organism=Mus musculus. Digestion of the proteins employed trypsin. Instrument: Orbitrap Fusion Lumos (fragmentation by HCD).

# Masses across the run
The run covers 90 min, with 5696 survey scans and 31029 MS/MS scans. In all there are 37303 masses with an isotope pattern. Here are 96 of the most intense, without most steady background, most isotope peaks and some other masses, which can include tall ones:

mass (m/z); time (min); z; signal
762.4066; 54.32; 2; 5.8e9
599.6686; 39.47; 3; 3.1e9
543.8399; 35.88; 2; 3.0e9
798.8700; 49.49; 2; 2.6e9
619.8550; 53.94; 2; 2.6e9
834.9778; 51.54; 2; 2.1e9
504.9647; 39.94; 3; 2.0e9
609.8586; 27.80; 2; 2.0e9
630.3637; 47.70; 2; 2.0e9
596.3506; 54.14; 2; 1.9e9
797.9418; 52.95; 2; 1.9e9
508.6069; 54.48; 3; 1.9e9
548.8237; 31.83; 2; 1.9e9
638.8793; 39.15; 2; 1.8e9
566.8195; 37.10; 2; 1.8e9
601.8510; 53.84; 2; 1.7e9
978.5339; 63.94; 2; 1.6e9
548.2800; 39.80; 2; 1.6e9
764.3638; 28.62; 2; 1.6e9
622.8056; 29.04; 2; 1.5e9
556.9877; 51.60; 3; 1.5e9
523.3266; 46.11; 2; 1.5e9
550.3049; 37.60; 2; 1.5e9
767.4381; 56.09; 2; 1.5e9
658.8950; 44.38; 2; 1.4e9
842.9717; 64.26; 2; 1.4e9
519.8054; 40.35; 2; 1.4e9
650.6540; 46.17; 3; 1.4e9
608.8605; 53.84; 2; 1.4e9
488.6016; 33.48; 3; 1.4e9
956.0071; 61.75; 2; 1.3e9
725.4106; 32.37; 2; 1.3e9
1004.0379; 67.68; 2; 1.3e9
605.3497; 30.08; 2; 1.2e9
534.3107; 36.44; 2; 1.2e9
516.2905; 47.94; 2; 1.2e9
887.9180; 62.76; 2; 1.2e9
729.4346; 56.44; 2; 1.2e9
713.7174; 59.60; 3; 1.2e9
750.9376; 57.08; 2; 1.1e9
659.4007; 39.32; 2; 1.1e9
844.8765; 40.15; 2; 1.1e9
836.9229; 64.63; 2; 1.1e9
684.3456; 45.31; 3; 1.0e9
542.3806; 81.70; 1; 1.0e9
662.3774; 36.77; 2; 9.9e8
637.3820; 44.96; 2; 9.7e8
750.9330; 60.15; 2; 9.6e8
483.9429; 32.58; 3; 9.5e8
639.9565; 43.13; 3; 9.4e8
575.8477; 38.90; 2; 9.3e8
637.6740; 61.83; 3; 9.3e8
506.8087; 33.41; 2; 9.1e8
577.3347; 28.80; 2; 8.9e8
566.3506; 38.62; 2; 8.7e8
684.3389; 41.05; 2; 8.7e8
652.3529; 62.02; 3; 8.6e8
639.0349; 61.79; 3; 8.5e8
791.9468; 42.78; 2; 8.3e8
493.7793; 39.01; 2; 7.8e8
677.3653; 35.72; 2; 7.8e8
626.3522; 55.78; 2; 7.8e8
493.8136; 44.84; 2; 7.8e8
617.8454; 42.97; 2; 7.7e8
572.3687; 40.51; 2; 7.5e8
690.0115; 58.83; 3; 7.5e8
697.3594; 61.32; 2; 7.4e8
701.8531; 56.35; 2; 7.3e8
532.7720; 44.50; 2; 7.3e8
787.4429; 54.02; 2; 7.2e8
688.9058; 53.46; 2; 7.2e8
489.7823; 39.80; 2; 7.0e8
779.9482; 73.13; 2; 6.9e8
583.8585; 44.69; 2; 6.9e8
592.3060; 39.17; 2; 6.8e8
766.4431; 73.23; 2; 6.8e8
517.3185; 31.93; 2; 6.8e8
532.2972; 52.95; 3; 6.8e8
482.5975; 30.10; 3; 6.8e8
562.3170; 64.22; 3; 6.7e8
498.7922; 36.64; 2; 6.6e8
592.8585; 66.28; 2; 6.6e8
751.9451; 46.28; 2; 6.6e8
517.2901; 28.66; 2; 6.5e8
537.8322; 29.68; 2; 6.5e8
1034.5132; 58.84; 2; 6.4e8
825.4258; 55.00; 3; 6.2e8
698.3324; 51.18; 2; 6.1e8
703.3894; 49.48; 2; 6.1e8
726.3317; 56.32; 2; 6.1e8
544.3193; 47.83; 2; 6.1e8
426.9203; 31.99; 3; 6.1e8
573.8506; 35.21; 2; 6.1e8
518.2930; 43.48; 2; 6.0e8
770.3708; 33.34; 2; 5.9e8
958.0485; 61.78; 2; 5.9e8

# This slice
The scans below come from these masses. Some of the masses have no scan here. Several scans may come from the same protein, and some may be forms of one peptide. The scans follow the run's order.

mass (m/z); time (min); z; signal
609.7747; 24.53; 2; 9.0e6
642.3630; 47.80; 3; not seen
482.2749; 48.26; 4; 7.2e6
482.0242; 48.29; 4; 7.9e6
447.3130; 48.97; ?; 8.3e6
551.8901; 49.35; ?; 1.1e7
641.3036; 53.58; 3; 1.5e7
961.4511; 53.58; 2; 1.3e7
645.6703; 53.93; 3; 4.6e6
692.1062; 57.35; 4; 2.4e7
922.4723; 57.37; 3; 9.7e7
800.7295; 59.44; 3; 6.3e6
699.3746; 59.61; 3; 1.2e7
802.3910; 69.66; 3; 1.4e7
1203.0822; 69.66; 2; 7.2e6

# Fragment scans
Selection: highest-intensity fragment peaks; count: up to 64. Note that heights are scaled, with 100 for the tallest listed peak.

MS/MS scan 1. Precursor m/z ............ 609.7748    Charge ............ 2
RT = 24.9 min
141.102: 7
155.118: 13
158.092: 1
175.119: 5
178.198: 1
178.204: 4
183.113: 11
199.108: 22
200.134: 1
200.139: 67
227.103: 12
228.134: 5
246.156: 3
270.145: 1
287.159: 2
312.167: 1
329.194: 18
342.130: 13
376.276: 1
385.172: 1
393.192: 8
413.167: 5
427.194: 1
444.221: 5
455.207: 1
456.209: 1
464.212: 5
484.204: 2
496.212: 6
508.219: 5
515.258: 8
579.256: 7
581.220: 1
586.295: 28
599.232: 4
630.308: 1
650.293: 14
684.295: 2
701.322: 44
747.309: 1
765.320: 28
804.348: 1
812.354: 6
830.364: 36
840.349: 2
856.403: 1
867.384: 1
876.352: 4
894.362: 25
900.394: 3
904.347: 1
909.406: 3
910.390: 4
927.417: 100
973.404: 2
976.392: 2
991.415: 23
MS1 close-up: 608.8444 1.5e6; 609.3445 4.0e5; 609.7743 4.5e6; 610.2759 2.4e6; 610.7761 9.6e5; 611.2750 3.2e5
Possible peptides:
* NIPEDAADM[+15.9949]AR (confidence 99%)
From: Bifunctional purine biosynthesis protein ATIC (Atic, Q9CWJ9)
What each peak is: y1 at 175.12 | y2 at 246.16 | y3 at 393.19 | y4 at 508.22 | y5 at 579.26 | y6 at 650.29 | y7 at 765.32 | y8 at 894.36 | y9 at 991.42 | y9++ at 496.21 | b2 at 228.13 | y1-NH3 at 158.09 | y3-CH4SO at 329.19 | y4-CH4SO at 444.22 | y5-CH4SO at 515.26 | y6-CH4SO at 586.30 | y7-CH4SO at 701.32 | y7-H2O at 747.31 | y8-CH4SO at 830.36 | y8-H2O at 876.35 | y9-CH4SO at 927.42 | y9-CH4SO++ at 464.21 | a2 at 200.14 | internal-PED at 342.13 | internal-PEDA at 413.17 | internal-PEDAA at 484.20 | internal-PEDAAD at 599.23

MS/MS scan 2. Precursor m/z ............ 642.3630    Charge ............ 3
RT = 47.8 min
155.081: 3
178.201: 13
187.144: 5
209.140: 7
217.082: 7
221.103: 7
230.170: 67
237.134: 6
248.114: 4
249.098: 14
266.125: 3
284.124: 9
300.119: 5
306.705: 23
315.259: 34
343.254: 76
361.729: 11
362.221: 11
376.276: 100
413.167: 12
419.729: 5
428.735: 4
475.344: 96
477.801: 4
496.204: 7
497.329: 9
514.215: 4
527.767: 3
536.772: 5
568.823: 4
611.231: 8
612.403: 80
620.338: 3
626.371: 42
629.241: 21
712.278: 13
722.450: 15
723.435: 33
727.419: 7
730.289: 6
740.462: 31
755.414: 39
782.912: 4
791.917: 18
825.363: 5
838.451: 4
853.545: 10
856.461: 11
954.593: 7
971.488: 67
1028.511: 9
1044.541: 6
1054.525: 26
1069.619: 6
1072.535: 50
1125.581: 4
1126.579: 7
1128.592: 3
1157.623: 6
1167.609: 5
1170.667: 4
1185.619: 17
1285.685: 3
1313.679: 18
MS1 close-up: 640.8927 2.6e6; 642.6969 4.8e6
Possible peptides:
* [+229.1629]-IPGEETDTIQHVK[+229.1629] (confidence 99%)
From: Carnitine O-palmitoyltransferase 1, liver isoform (Cpt1a, P97742)
What each peak is: y1 at 376.28 | y2 at 475.34 | y3 at 612.40 | y3++ at 306.71 | y4 at 740.46 | y5 at 853.55 | y6 at 954.59 | y6++ at 477.80 | y7 at 1069.62 | y8 at 1170.67 | y12++ at 791.92 | b1 at 343.25 | b3 at 497.33 | b4 at 626.37 | b5 at 755.41 | b6 at 856.46 | b7 at 971.49 | b8 at 1072.54 | b9 at 1185.62 | b10 at 1313.68 | y4-H2O at 722.45 | y4-NH3 at 723.44 | y4-NH3++ at 362.22 | y12-H2O++ at 782.91 | b6-H2O at 838.45 | b8-H2O at 1054.53 | b9-H2O at 1167.61 | a1 at 315.26 | a5 at 727.42 | a8 at 1044.54 | a9 at 1157.62 | a10 at 1285.69 | internal-PG at 155.08 | internal-HV-CO at 209.14 | internal-TD at 217.08 | internal-HV at 237.13 | internal-QH at 266.13 | internal-PGE at 284.12 | internal-PGEE at 413.17 | internal-PGEET at 514.22 | internal-PGEETD at 629.24 | intact tag at 230.17

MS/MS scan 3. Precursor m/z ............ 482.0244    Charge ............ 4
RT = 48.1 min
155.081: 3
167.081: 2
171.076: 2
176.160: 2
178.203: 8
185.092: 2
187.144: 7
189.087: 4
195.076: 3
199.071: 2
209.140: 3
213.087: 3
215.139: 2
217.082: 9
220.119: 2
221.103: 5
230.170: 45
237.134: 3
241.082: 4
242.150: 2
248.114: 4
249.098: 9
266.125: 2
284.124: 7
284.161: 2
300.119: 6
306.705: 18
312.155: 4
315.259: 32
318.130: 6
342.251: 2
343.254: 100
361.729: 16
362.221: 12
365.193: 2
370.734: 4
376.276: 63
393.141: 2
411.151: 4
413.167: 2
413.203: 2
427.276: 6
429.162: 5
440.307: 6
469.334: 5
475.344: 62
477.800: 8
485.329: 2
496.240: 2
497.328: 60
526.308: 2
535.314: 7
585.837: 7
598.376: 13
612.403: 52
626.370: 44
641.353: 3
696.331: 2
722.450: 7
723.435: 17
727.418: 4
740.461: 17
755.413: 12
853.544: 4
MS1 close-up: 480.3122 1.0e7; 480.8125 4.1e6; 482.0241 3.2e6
The same neutral mass as scan 2, in a different charge state and at about the same time. Shared peaks include scan 2's b5, y1, y2, y3, y3++, y4, y5 and y6++.
Possible peptides:
* [+229.1629]-IPGEETDTIQHVK[+229.1629] (confidence 99%)
From: Carnitine O-palmitoyltransferase 1, liver isoform (Cpt1a, P97742)
What each peak is: y1 at 376.28 | y2 at 475.34 | y3 at 612.40 | y3++ at 306.71 | y4 at 740.46 | y4++ at 370.73 | y5 at 853.54 | y5++ at 427.28 | y6++ at 477.80 | y7++ at 535.31 | y8++ at 585.84 | b1 at 343.25 | b2 at 440.31 | b3 at 497.33 | b4 at 626.37 | b5 at 755.41 | y4-H2O at 722.45 | y4-NH3 at 723.44 | y4-NH3++ at 362.22 | y7-H2O++ at 526.31 | y9-H2O++ at 641.35 | a1 at 315.26 | a3 at 469.33 | a4 at 598.38 | a5 at 727.42 | internal-PG at 155.08 | internal-TI-CO at 187.14 | internal-TD-CO at 189.09 | internal-TD-H2O at 199.07 | internal-HV-CO at 209.14 | internal-TI at 215.14 | internal-TD at 217.08 | internal-HV at 237.13 | internal-IQ at 242.15 | internal-QH at 266.13 | internal-PGE at 284.12 | internal-TDT-H2O at 300.12 | internal-TDT at 318.13 | internal-QHV at 365.19 | internal-PGEE at 413.17 | intact tag at 230.17

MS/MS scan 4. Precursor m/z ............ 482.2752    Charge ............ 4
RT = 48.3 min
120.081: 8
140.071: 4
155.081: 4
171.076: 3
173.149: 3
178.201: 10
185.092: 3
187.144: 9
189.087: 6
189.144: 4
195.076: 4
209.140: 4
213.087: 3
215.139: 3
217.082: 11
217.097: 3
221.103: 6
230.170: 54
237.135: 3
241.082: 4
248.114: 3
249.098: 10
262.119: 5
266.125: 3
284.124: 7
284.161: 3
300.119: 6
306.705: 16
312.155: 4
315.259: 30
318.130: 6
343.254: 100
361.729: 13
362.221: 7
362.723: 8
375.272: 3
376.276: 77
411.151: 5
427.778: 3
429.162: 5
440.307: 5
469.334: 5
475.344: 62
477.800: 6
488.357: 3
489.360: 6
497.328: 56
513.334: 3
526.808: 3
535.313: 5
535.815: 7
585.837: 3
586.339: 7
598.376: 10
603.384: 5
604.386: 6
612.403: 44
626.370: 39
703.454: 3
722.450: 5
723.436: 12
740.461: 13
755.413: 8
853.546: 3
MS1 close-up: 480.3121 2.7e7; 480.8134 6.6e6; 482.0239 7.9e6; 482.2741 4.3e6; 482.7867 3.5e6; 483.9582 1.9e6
Possible peptides:
* [+229.1629]-IPGEETDTIQHVK[+229.1629] picked at isotope +1 (confidence 99%)
From: Carnitine O-palmitoyltransferase 1, liver isoform (Cpt1a, P97742)
What each peak is: y1 at 376.28 | y2 at 475.34 | y3 at 612.40 | y3++ at 306.71 | y4 at 740.46 | y5 at 853.55 | y6++ at 477.80 | y7++ at 535.31 | y8++ at 585.84 | b1 at 343.25 | b2 at 440.31 | b3 at 497.33 | b4 at 626.37 | b5 at 755.41 | y4-H2O at 722.45 | y4-NH3 at 723.44 | y4-NH3++ at 362.22 | a1 at 315.26 | a3 at 469.33 | a4 at 598.38 | internal-PG at 155.08 | internal-TI-CO at 187.14 | internal-TD-CO at 189.09 | internal-HV-CO at 209.14 | internal-TI at 215.14 | internal-TD at 217.08 | internal-HV at 237.14 | internal-QH at 266.13 | internal-PGE at 284.12 | internal-TDT-H2O at 300.12 | internal-TDT at 318.13 | intact tag at 230.17 | y4-NH3++ isotope at 362.72 | y7++ isotope at 535.82 | y8++ isotope at 586.34

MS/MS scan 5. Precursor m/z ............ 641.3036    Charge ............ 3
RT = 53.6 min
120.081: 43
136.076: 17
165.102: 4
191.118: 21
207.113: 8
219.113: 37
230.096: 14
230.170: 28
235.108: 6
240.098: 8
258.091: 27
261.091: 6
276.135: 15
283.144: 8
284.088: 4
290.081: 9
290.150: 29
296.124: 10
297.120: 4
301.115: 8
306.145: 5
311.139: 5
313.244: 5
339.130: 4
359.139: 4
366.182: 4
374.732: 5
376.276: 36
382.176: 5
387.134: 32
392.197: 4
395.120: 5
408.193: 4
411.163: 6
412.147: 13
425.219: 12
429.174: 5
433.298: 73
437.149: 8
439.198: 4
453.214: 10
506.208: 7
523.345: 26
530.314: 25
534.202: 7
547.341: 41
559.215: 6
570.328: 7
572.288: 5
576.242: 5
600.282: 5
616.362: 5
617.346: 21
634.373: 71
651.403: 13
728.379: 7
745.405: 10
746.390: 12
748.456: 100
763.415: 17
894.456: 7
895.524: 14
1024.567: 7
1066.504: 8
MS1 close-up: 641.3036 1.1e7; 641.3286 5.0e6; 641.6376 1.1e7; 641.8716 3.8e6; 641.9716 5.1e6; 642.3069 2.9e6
Possible peptides:
* FAAYFQQGDMESNGK[+229.1629] (confidence 99%)
From: Glucose-6-phosphate isomerase (Gpi, P06745)
What each peak is: y1 at 376.28 | y2 at 433.30 | y3 at 547.34 | y4 at 634.37 | y5 at 763.42 | y6 at 894.46 | y8 at 1066.50 | b2 at 219.11 | b3 at 290.15 | b4 at 453.21 | b5 at 600.28 | y3-NH3 at 530.31 | y4-H2O at 616.36 | y4-NH3 at 617.35 | y5-H2O at 745.41 | y5-NH3 at 746.39 | a2 at 191.12 | a4 at 425.22 | a5 at 572.29 | internal-AY-CO at 207.11 | internal-AY at 235.11 | internal-ME at 261.09 | internal-FQ at 276.14 | internal-YF-CO at 283.14 | internal-QGD at 301.12 | internal-AAY at 306.15 | internal-YF at 311.14 | internal-AYF at 382.18 | internal-QQGD at 429.17 | internal-YFQ at 439.20 | imm F at 120.08 | imm Y at 136.08 | intact tag at 230.17

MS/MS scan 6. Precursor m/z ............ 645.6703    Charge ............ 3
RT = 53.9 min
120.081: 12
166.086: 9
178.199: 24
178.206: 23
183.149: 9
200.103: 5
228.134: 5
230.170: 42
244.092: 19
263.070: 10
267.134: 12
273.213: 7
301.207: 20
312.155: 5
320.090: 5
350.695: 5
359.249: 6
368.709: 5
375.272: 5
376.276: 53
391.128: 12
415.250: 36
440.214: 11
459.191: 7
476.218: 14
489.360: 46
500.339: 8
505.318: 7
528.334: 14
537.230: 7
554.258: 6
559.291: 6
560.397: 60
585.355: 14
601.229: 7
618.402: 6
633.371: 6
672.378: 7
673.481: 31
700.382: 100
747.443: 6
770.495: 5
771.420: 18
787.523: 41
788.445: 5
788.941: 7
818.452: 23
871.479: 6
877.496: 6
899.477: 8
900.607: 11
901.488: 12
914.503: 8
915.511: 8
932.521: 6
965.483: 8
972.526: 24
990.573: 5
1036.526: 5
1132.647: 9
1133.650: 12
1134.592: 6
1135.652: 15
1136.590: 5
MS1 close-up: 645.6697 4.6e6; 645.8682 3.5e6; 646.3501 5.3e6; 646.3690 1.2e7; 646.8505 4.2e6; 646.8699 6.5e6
Possible peptides:
* [+229.1629]-ANIGDAQAM[+15.9949]GQRPITF (confidence 99%)
From: Alanine aminotransferase 1 (Gpt, Q8QZR5)
What each peak is: y1 at 166.09 | y2 at 267.13 | y5 at 633.37 | y7 at 818.45 | y8 at 965.48 | y9 at 1036.53 | b1 at 301.21 | b2 at 415.25 | b3 at 528.33 | b4 at 585.36 | b5 at 700.38 | b6 at 771.42 | b7 at 899.48 | y8-CH4SO at 901.49 | y9-CH4SO at 972.53 | a1 at 273.21 | a3 at 500.34 | a7 at 871.48 | internal-GDA at 244.09 | imm F at 120.08 | intact tag at 230.17

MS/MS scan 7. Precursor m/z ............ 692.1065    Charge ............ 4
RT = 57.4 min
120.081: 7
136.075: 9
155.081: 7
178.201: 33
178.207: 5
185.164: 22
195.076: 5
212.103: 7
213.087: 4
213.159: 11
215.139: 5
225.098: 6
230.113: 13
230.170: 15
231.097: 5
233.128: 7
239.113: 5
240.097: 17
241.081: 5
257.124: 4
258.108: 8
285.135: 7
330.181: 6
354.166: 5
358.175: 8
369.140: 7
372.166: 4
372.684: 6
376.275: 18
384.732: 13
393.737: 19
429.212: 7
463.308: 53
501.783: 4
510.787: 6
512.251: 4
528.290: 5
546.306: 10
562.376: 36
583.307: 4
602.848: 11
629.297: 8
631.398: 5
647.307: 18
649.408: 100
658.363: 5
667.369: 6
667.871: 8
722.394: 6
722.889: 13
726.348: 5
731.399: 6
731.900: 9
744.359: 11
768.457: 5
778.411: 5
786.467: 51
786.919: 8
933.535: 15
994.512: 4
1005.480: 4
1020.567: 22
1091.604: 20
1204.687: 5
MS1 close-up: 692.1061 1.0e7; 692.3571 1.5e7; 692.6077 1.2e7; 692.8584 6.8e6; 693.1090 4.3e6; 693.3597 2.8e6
Possible peptides:
* VLTEM[+15.9949]GPPYATQQELASFHSVSK[+229.1629] (confidence 99%)
From: Alanine aminotransferase 1 (Gpt, Q8QZR5)
What each peak is: y1 at 376.28 | y2 at 463.31 | y3 at 562.38 | y4 at 649.41 | y5 at 786.47 | y5++ at 393.74 | y6 at 933.54 | y7 at 1020.57 | y7++ at 510.79 | y8 at 1091.60 | y8++ at 546.31 | y9 at 1204.69 | y9++ at 602.85 | y10++ at 667.37 | y11++ at 731.40 | b2 at 213.16 | b6 at 647.31 | b7 at 744.36 | y4-H2O at 631.40 | y5-H2O at 768.46 | y5-H2O++ at 384.73 | y7-H2O++ at 501.78 | y10-H2O++ at 658.36 | y11-H2O++ at 722.39 | y11-NH3++ at 722.89 | y12-NH3++ at 786.92 | b6-CH4SO at 583.31 | b6-H2O at 629.30 | b7-H2O at 726.35 | a2 at 185.16 | internal-GP at 155.08 | internal-TQ-H2O at 212.10 | internal-TE-H2O at 213.09 | internal-LT at 215.14 | internal-HS at 225.10 | internal-TQ at 230.11 | internal-TE at 231.10 | internal-QE-H2O at 240.10 | internal-QQ at 257.12 | internal-QE at 258.11 | internal-FH at 285.14 | internal-PPY at 358.18 | internal-SFH at 372.17 | internal-PPYA at 429.21 | imm F at 120.08 | imm Y at 136.08 | intact tag at 230.17 | y10++ isotope at 667.87 | y11++ isotope at 731.90

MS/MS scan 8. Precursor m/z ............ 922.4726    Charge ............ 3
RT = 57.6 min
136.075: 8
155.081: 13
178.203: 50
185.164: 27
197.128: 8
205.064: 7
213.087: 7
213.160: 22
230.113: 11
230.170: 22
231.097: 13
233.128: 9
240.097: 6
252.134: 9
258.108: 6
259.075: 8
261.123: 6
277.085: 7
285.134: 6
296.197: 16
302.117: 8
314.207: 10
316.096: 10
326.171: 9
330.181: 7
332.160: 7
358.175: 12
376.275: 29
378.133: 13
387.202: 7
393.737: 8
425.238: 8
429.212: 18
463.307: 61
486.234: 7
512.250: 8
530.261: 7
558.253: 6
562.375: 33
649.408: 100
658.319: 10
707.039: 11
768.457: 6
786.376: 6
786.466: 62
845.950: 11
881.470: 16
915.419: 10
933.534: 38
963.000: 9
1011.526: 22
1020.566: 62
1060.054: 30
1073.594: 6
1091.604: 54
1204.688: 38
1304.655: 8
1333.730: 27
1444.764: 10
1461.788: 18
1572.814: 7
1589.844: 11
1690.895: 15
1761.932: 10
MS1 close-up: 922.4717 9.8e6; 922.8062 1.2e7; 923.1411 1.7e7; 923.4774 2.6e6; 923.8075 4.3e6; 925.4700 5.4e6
The same neutral mass as scan 7, in a different charge state and at about the same time. Shared peaks include that scan's y3, y4, y5, y5++, y6, y7, y8 and y9.
Possible peptides:
* VLTEM[+15.9949]GPPYATQQELASFHSVSK[+229.1629] (confidence 99%)
From: Alanine aminotransferase 1 (Gpt, Q8QZR5)
What each peak is: y1 at 376.28 | y2 at 463.31 | y3 at 562.38 | y4 at 649.41 | y5 at 786.47 | y5++ at 393.74 | y6 at 933.53 | y7 at 1020.57 | y8 at 1091.60 | y9 at 1204.69 | y10 at 1333.73 | y11 at 1461.79 | y12 at 1589.84 | y13 at 1690.90 | y13++ at 845.95 | y14 at 1761.93 | y14++ at 881.47 | y15++ at 963.00 | y16++ at 1011.53 | y17++ at 1060.05 | b2 at 213.16 | b3 at 314.21 | y5-H2O at 768.46 | y8-H2O at 1073.59 | y11-NH3 at 1444.76 | y12-NH3 at 1572.81 | b3-H2O at 296.20 | b4-H2O at 425.24 | a2 at 185.16 | internal-GP at 155.08 | internal-M[+15.9949]G at 205.06 | internal-TE-H2O at 213.09 | internal-TQ at 230.11 | internal-TE at 231.10 | internal-PY-CO at 233.13 | internal-QE-H2O at 240.10 | internal-GPP at 252.13 | internal-QE at 258.11 | internal-EM[+15.9949]-H2O at 259.08 | internal-PY at 261.12 | internal-EM[+15.9949] at 277.09 | internal-FH at 285.13 | internal-M[+15.9949]GP at 302.12 | internal-PYA at 332.16 | internal-PPY at 358.18 | internal-TEM[+15.9949] at 378.13 | internal-PPYA at 429.21 | internal-PPYAT at 530.26 | internal-PPYATQ at 658.32 | imm Y at 136.08 | intact tag at 230.17

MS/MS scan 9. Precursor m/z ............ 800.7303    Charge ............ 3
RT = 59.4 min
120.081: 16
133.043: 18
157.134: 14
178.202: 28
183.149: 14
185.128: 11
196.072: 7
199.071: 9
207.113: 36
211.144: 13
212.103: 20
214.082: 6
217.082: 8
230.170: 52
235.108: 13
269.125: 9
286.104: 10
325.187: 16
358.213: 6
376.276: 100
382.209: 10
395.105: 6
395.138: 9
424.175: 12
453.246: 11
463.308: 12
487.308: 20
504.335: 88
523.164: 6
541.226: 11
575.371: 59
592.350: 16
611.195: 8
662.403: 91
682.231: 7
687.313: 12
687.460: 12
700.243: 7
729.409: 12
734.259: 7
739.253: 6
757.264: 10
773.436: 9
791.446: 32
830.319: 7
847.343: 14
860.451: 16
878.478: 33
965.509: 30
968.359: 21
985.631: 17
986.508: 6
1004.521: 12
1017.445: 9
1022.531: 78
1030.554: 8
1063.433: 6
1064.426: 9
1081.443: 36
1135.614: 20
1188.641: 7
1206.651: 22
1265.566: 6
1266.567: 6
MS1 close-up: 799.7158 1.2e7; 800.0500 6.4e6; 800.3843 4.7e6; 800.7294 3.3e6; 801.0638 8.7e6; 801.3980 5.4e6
Possible peptides:
* SFC[+57.0215]SM[+15.9949]AGPNLIAIGSSESAQK[+229.1629] (confidence 99%)
From: N(G),N(G)-dimethylarginine dimethylaminohydrolase 1 (Ddah1, Q9CWS0)
What each peak is: y1 at 376.28 | y2 at 504.34 | y3 at 575.37 | y4 at 662.40 | y5 at 791.45 | y6 at 878.48 | y7 at 965.51 | y8 at 1022.53 | y9 at 1135.61 | y10 at 1206.65 | b2 at 235.11 | b3 at 395.14 | b6 at 700.24 | b7 at 757.26 | b9 at 968.36 | b10 at 1081.44 | b12 at 1265.57 | y2-NH3 at 487.31 | y5-H2O at 773.44 | y8-H2O at 1004.52 | y10-H2O at 1188.64 | b5-H2O at 611.20 | b6-H2O at 682.23 | b7-H2O at 739.25 | b10-CH4SO at 1017.45 | b10-H2O at 1063.43 | b10-NH3 at 1064.43 | a2 at 207.11 | internal-IA-CO at 157.13 | internal-IA at 185.13 | internal-SE-H2O at 199.07 | internal-PN at 212.10 | internal-SE at 217.08 | internal-GPN at 269.13 | internal-PNL at 325.19 | internal-GPNL at 382.21 | internal-C[+57.0215]SM[+15.9949] at 395.11 | imm F at 120.08 | imm C(cam) at 133.04 | intact tag at 230.17 | b12 isotope at 1266.57

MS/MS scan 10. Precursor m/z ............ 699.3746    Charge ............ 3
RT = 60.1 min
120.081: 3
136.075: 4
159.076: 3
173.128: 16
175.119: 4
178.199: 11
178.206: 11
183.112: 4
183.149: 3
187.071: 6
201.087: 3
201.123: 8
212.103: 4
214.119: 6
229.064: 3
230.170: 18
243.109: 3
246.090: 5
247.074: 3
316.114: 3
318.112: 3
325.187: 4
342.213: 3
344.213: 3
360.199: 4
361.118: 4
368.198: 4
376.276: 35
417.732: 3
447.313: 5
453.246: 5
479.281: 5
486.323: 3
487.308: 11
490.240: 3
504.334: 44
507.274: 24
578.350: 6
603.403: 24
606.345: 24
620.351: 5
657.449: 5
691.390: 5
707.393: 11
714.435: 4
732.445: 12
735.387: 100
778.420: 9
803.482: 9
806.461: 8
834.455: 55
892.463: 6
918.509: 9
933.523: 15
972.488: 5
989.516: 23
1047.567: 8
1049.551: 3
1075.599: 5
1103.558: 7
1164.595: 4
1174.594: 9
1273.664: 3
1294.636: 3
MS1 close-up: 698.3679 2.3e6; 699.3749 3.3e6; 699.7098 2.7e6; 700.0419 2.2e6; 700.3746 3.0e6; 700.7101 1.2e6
Possible peptides:
* [+229.1629]-GGYVEVVNMDAEVQK[+229.1629] (confidence 99%)
From: Alanine aminotransferase 1 (Gpt, Q8QZR5)
What each peak is: y1 at 376.28 | y2 at 504.33 | y3 at 603.40 | y4 at 732.45 | y5 at 803.48 | y6 at 918.51 | y7 at 1049.55 | b2 at 344.21 | b3 at 507.27 | b4 at 606.35 | b5 at 735.39 | b6 at 834.46 | b7 at 933.52 | b8 at 1047.57 | y2-H2O at 486.32 | y2-NH3 at 487.31 | y4-H2O at 714.44 | a3 at 479.28 | a4 at 578.35 | a5 at 707.39 | a6 at 806.46 | internal-DA-CO at 159.08 | internal-DA at 187.07 | internal-AE at 201.09 | internal-VN at 214.12 | internal-NM at 246.09 | internal-MD at 247.07 | internal-DAE at 316.11 | internal-MDA at 318.11 | internal-NMD at 361.12 | imm Y at 136.08 | intact tag at 230.17

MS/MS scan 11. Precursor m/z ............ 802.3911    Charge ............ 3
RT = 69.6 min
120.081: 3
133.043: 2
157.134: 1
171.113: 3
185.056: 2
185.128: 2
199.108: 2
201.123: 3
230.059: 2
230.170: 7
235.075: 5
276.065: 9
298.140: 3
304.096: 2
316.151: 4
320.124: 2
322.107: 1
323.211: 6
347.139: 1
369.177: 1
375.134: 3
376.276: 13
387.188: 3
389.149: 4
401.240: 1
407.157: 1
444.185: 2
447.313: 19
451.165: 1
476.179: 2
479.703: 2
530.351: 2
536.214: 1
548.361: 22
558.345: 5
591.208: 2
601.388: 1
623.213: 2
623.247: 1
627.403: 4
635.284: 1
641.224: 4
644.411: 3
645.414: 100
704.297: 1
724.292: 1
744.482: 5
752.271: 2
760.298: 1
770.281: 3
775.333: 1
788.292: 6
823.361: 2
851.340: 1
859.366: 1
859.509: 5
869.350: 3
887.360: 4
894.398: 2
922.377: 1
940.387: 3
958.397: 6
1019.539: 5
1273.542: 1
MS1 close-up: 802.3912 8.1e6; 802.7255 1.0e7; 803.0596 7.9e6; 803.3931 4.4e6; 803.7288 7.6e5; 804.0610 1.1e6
Possible peptides:
* M[+15.9949]SSFGDFVALSDIC[+57.0215]DVPTAK[+229.1629] (confidence 99%)
From: Bifunctional purine biosynthesis protein ATIC (Atic, Q9CWJ9)
What each peak is: y1 at 376.28 | y2 at 447.31 | y3 at 548.36 | y4 at 645.41 | y4++ at 323.21 | y5 at 744.48 | y6 at 859.51 | y7 at 1019.54 | b2 at 235.08 | b3 at 322.11 | b6 at 641.22 | b7 at 788.29 | b8 at 887.36 | b9 at 958.40 | b12 at 1273.54 | y3-H2O at 530.35 | y4-H2O at 627.40 | b3-H2O at 304.10 | b4-H2O at 451.17 | b6-H2O at 623.21 | b7-CH4SO at 724.29 | b7-H2O at 770.28 | b8-CH4SO at 823.36 | b8-H2O at 869.35 | b9-CH4SO at 894.40 | b9-H2O at 940.39 | a7 at 760.30 | a8 at 859.37 | internal-AL-CO at 157.13 | internal-VA at 171.11 | internal-AL at 185.13 | internal-PT at 199.11 | internal-LS at 201.12 | internal-C[+57.0215]D at 276.07 | internal-LSD-H2O at 298.14 | internal-LSD at 316.15 | internal-FGD at 320.12 | internal-C[+57.0215]DV at 375.13 | internal-ALSD at 387.19 | internal-DIC[+57.0215] at 389.15 | internal-SFGD at 407.16 | internal-SDIC[+57.0215] at 476.18 | imm F at 120.08 | imm C(cam) at 133.04 | intact tag at 230.17

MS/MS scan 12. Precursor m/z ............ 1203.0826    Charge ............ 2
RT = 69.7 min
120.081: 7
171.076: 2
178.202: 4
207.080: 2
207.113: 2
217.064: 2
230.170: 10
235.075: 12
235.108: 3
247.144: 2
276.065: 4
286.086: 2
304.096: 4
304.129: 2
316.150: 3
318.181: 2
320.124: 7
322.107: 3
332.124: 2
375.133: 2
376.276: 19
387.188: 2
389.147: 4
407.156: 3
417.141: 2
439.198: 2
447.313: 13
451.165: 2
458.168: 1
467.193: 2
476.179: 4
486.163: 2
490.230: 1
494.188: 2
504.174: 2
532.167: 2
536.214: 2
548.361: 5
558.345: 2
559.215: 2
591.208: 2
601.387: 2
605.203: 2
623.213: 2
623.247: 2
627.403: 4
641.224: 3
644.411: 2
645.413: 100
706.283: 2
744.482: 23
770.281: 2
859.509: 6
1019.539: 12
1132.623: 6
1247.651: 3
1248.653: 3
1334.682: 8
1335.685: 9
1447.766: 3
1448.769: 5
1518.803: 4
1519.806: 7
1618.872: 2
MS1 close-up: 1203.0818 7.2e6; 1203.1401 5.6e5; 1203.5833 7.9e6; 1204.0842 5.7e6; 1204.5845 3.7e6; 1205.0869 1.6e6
The same neutral mass as scan 11, at another charge and at about the same time. Recurring here: scan 11's b6, y1, y2, y3, y4, y5, y6 and y7.
Possible peptides:
* M[+15.9949]SSFGDFVALSDIC[+57.0215]DVPTAK[+229.1629] (confidence 99%)
From: Bifunctional purine biosynthesis protein ATIC (Atic, Q9CWJ9)
What each peak is: y1 at 376.28 | y2 at 447.31 | y3 at 548.36 | y4 at 645.41 | y5 at 744.48 | y6 at 859.51 | y7 at 1019.54 | y8 at 1132.62 | y9 at 1247.65 | y10 at 1334.68 | y11 at 1447.77 | y12 at 1518.80 | b2 at 235.08 | b3 at 322.11 | b6 at 641.22 | y4-H2O at 627.40 | b2-CH4SO at 171.08 | b2-H2O at 217.06 | b3-H2O at 304.10 | b4-H2O at 451.17 | b6-H2O at 623.21 | b7-H2O at 770.28 | a2 at 207.08 | internal-SF-CO at 207.11 | internal-SF at 235.11 | internal-FV at 247.14 | internal-C[+57.0215]D at 276.07 | internal-LSD at 316.15 | internal-FVA at 318.18 | internal-FGD at 320.12 | internal-C[+57.0215]DV at 375.13 | internal-ALSD at 387.19 | internal-DIC[+57.0215] at 389.15 | internal-SFGD at 407.16 | internal-FGDF at 467.19 | internal-SDIC[+57.0215] at 476.18 | internal-DIC[+57.0215]D at 504.17 | imm F at 120.08 | intact tag at 230.17 | y9 isotope at 1248.65 | y10 isotope at 1335.69 | y11 isotope at 1448.77 | y12 isotope at 1519.81

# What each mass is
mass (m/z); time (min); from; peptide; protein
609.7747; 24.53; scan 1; NIPEDAADM[+15.9949]AR; Atic
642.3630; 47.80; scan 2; [+229.1629]-IPGEETDTIQHVK[+229.1629]; Cpt1a
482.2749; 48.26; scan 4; [+229.1629]-IPGEETDTIQHVK[+229.1629] picked at isotope +1; Cpt1a
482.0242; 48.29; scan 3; [+229.1629]-IPGEETDTIQHVK[+229.1629]; Cpt1a
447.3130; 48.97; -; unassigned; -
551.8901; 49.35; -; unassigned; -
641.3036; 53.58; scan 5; FAAYFQQGDMESNGK[+229.1629]; Gpi
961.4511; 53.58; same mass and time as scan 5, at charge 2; FAAYFQQGDMESNGK[+229.1629]; Gpi
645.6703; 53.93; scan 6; [+229.1629]-ANIGDAQAM[+15.9949]GQRPITF; Gpt
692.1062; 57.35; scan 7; VLTEM[+15.9949]GPPYATQQELASFHSVSK[+229.1629]; Gpt
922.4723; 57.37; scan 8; VLTEM[+15.9949]GPPYATQQELASFHSVSK[+229.1629]; Gpt
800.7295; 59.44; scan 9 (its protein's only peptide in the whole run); SFC[+57.0215]SM[+15.9949]AGPNLIAIGSSESAQK[+229.1629]; Ddah1 (rests on one peptide)
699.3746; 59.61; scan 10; [+229.1629]-GGYVEVVNMDAEVQK[+229.1629]; Gpt
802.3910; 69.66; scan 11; M[+15.9949]SSFGDFVALSDIC[+57.0215]DVPTAK[+229.1629]; Atic
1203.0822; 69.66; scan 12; M[+15.9949]SSFGDFVALSDIC[+57.0215]DVPTAK[+229.1629]; Atic

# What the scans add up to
- Scans 1, 11 and 12: 2 peptides of Bifunctional purine biosynthesis protein ATIC (Atic, Q9CWJ9). These scans cover residues 80-90 and 312-331 of its 592 residues.
- Scans 6, 7, 8 and 10: 3 peptides of Alanine aminotransferase 1 (Gpt, Q8QZR5). These scans cover residues 66-81, 292-314 and 324-338 of its 496 residues.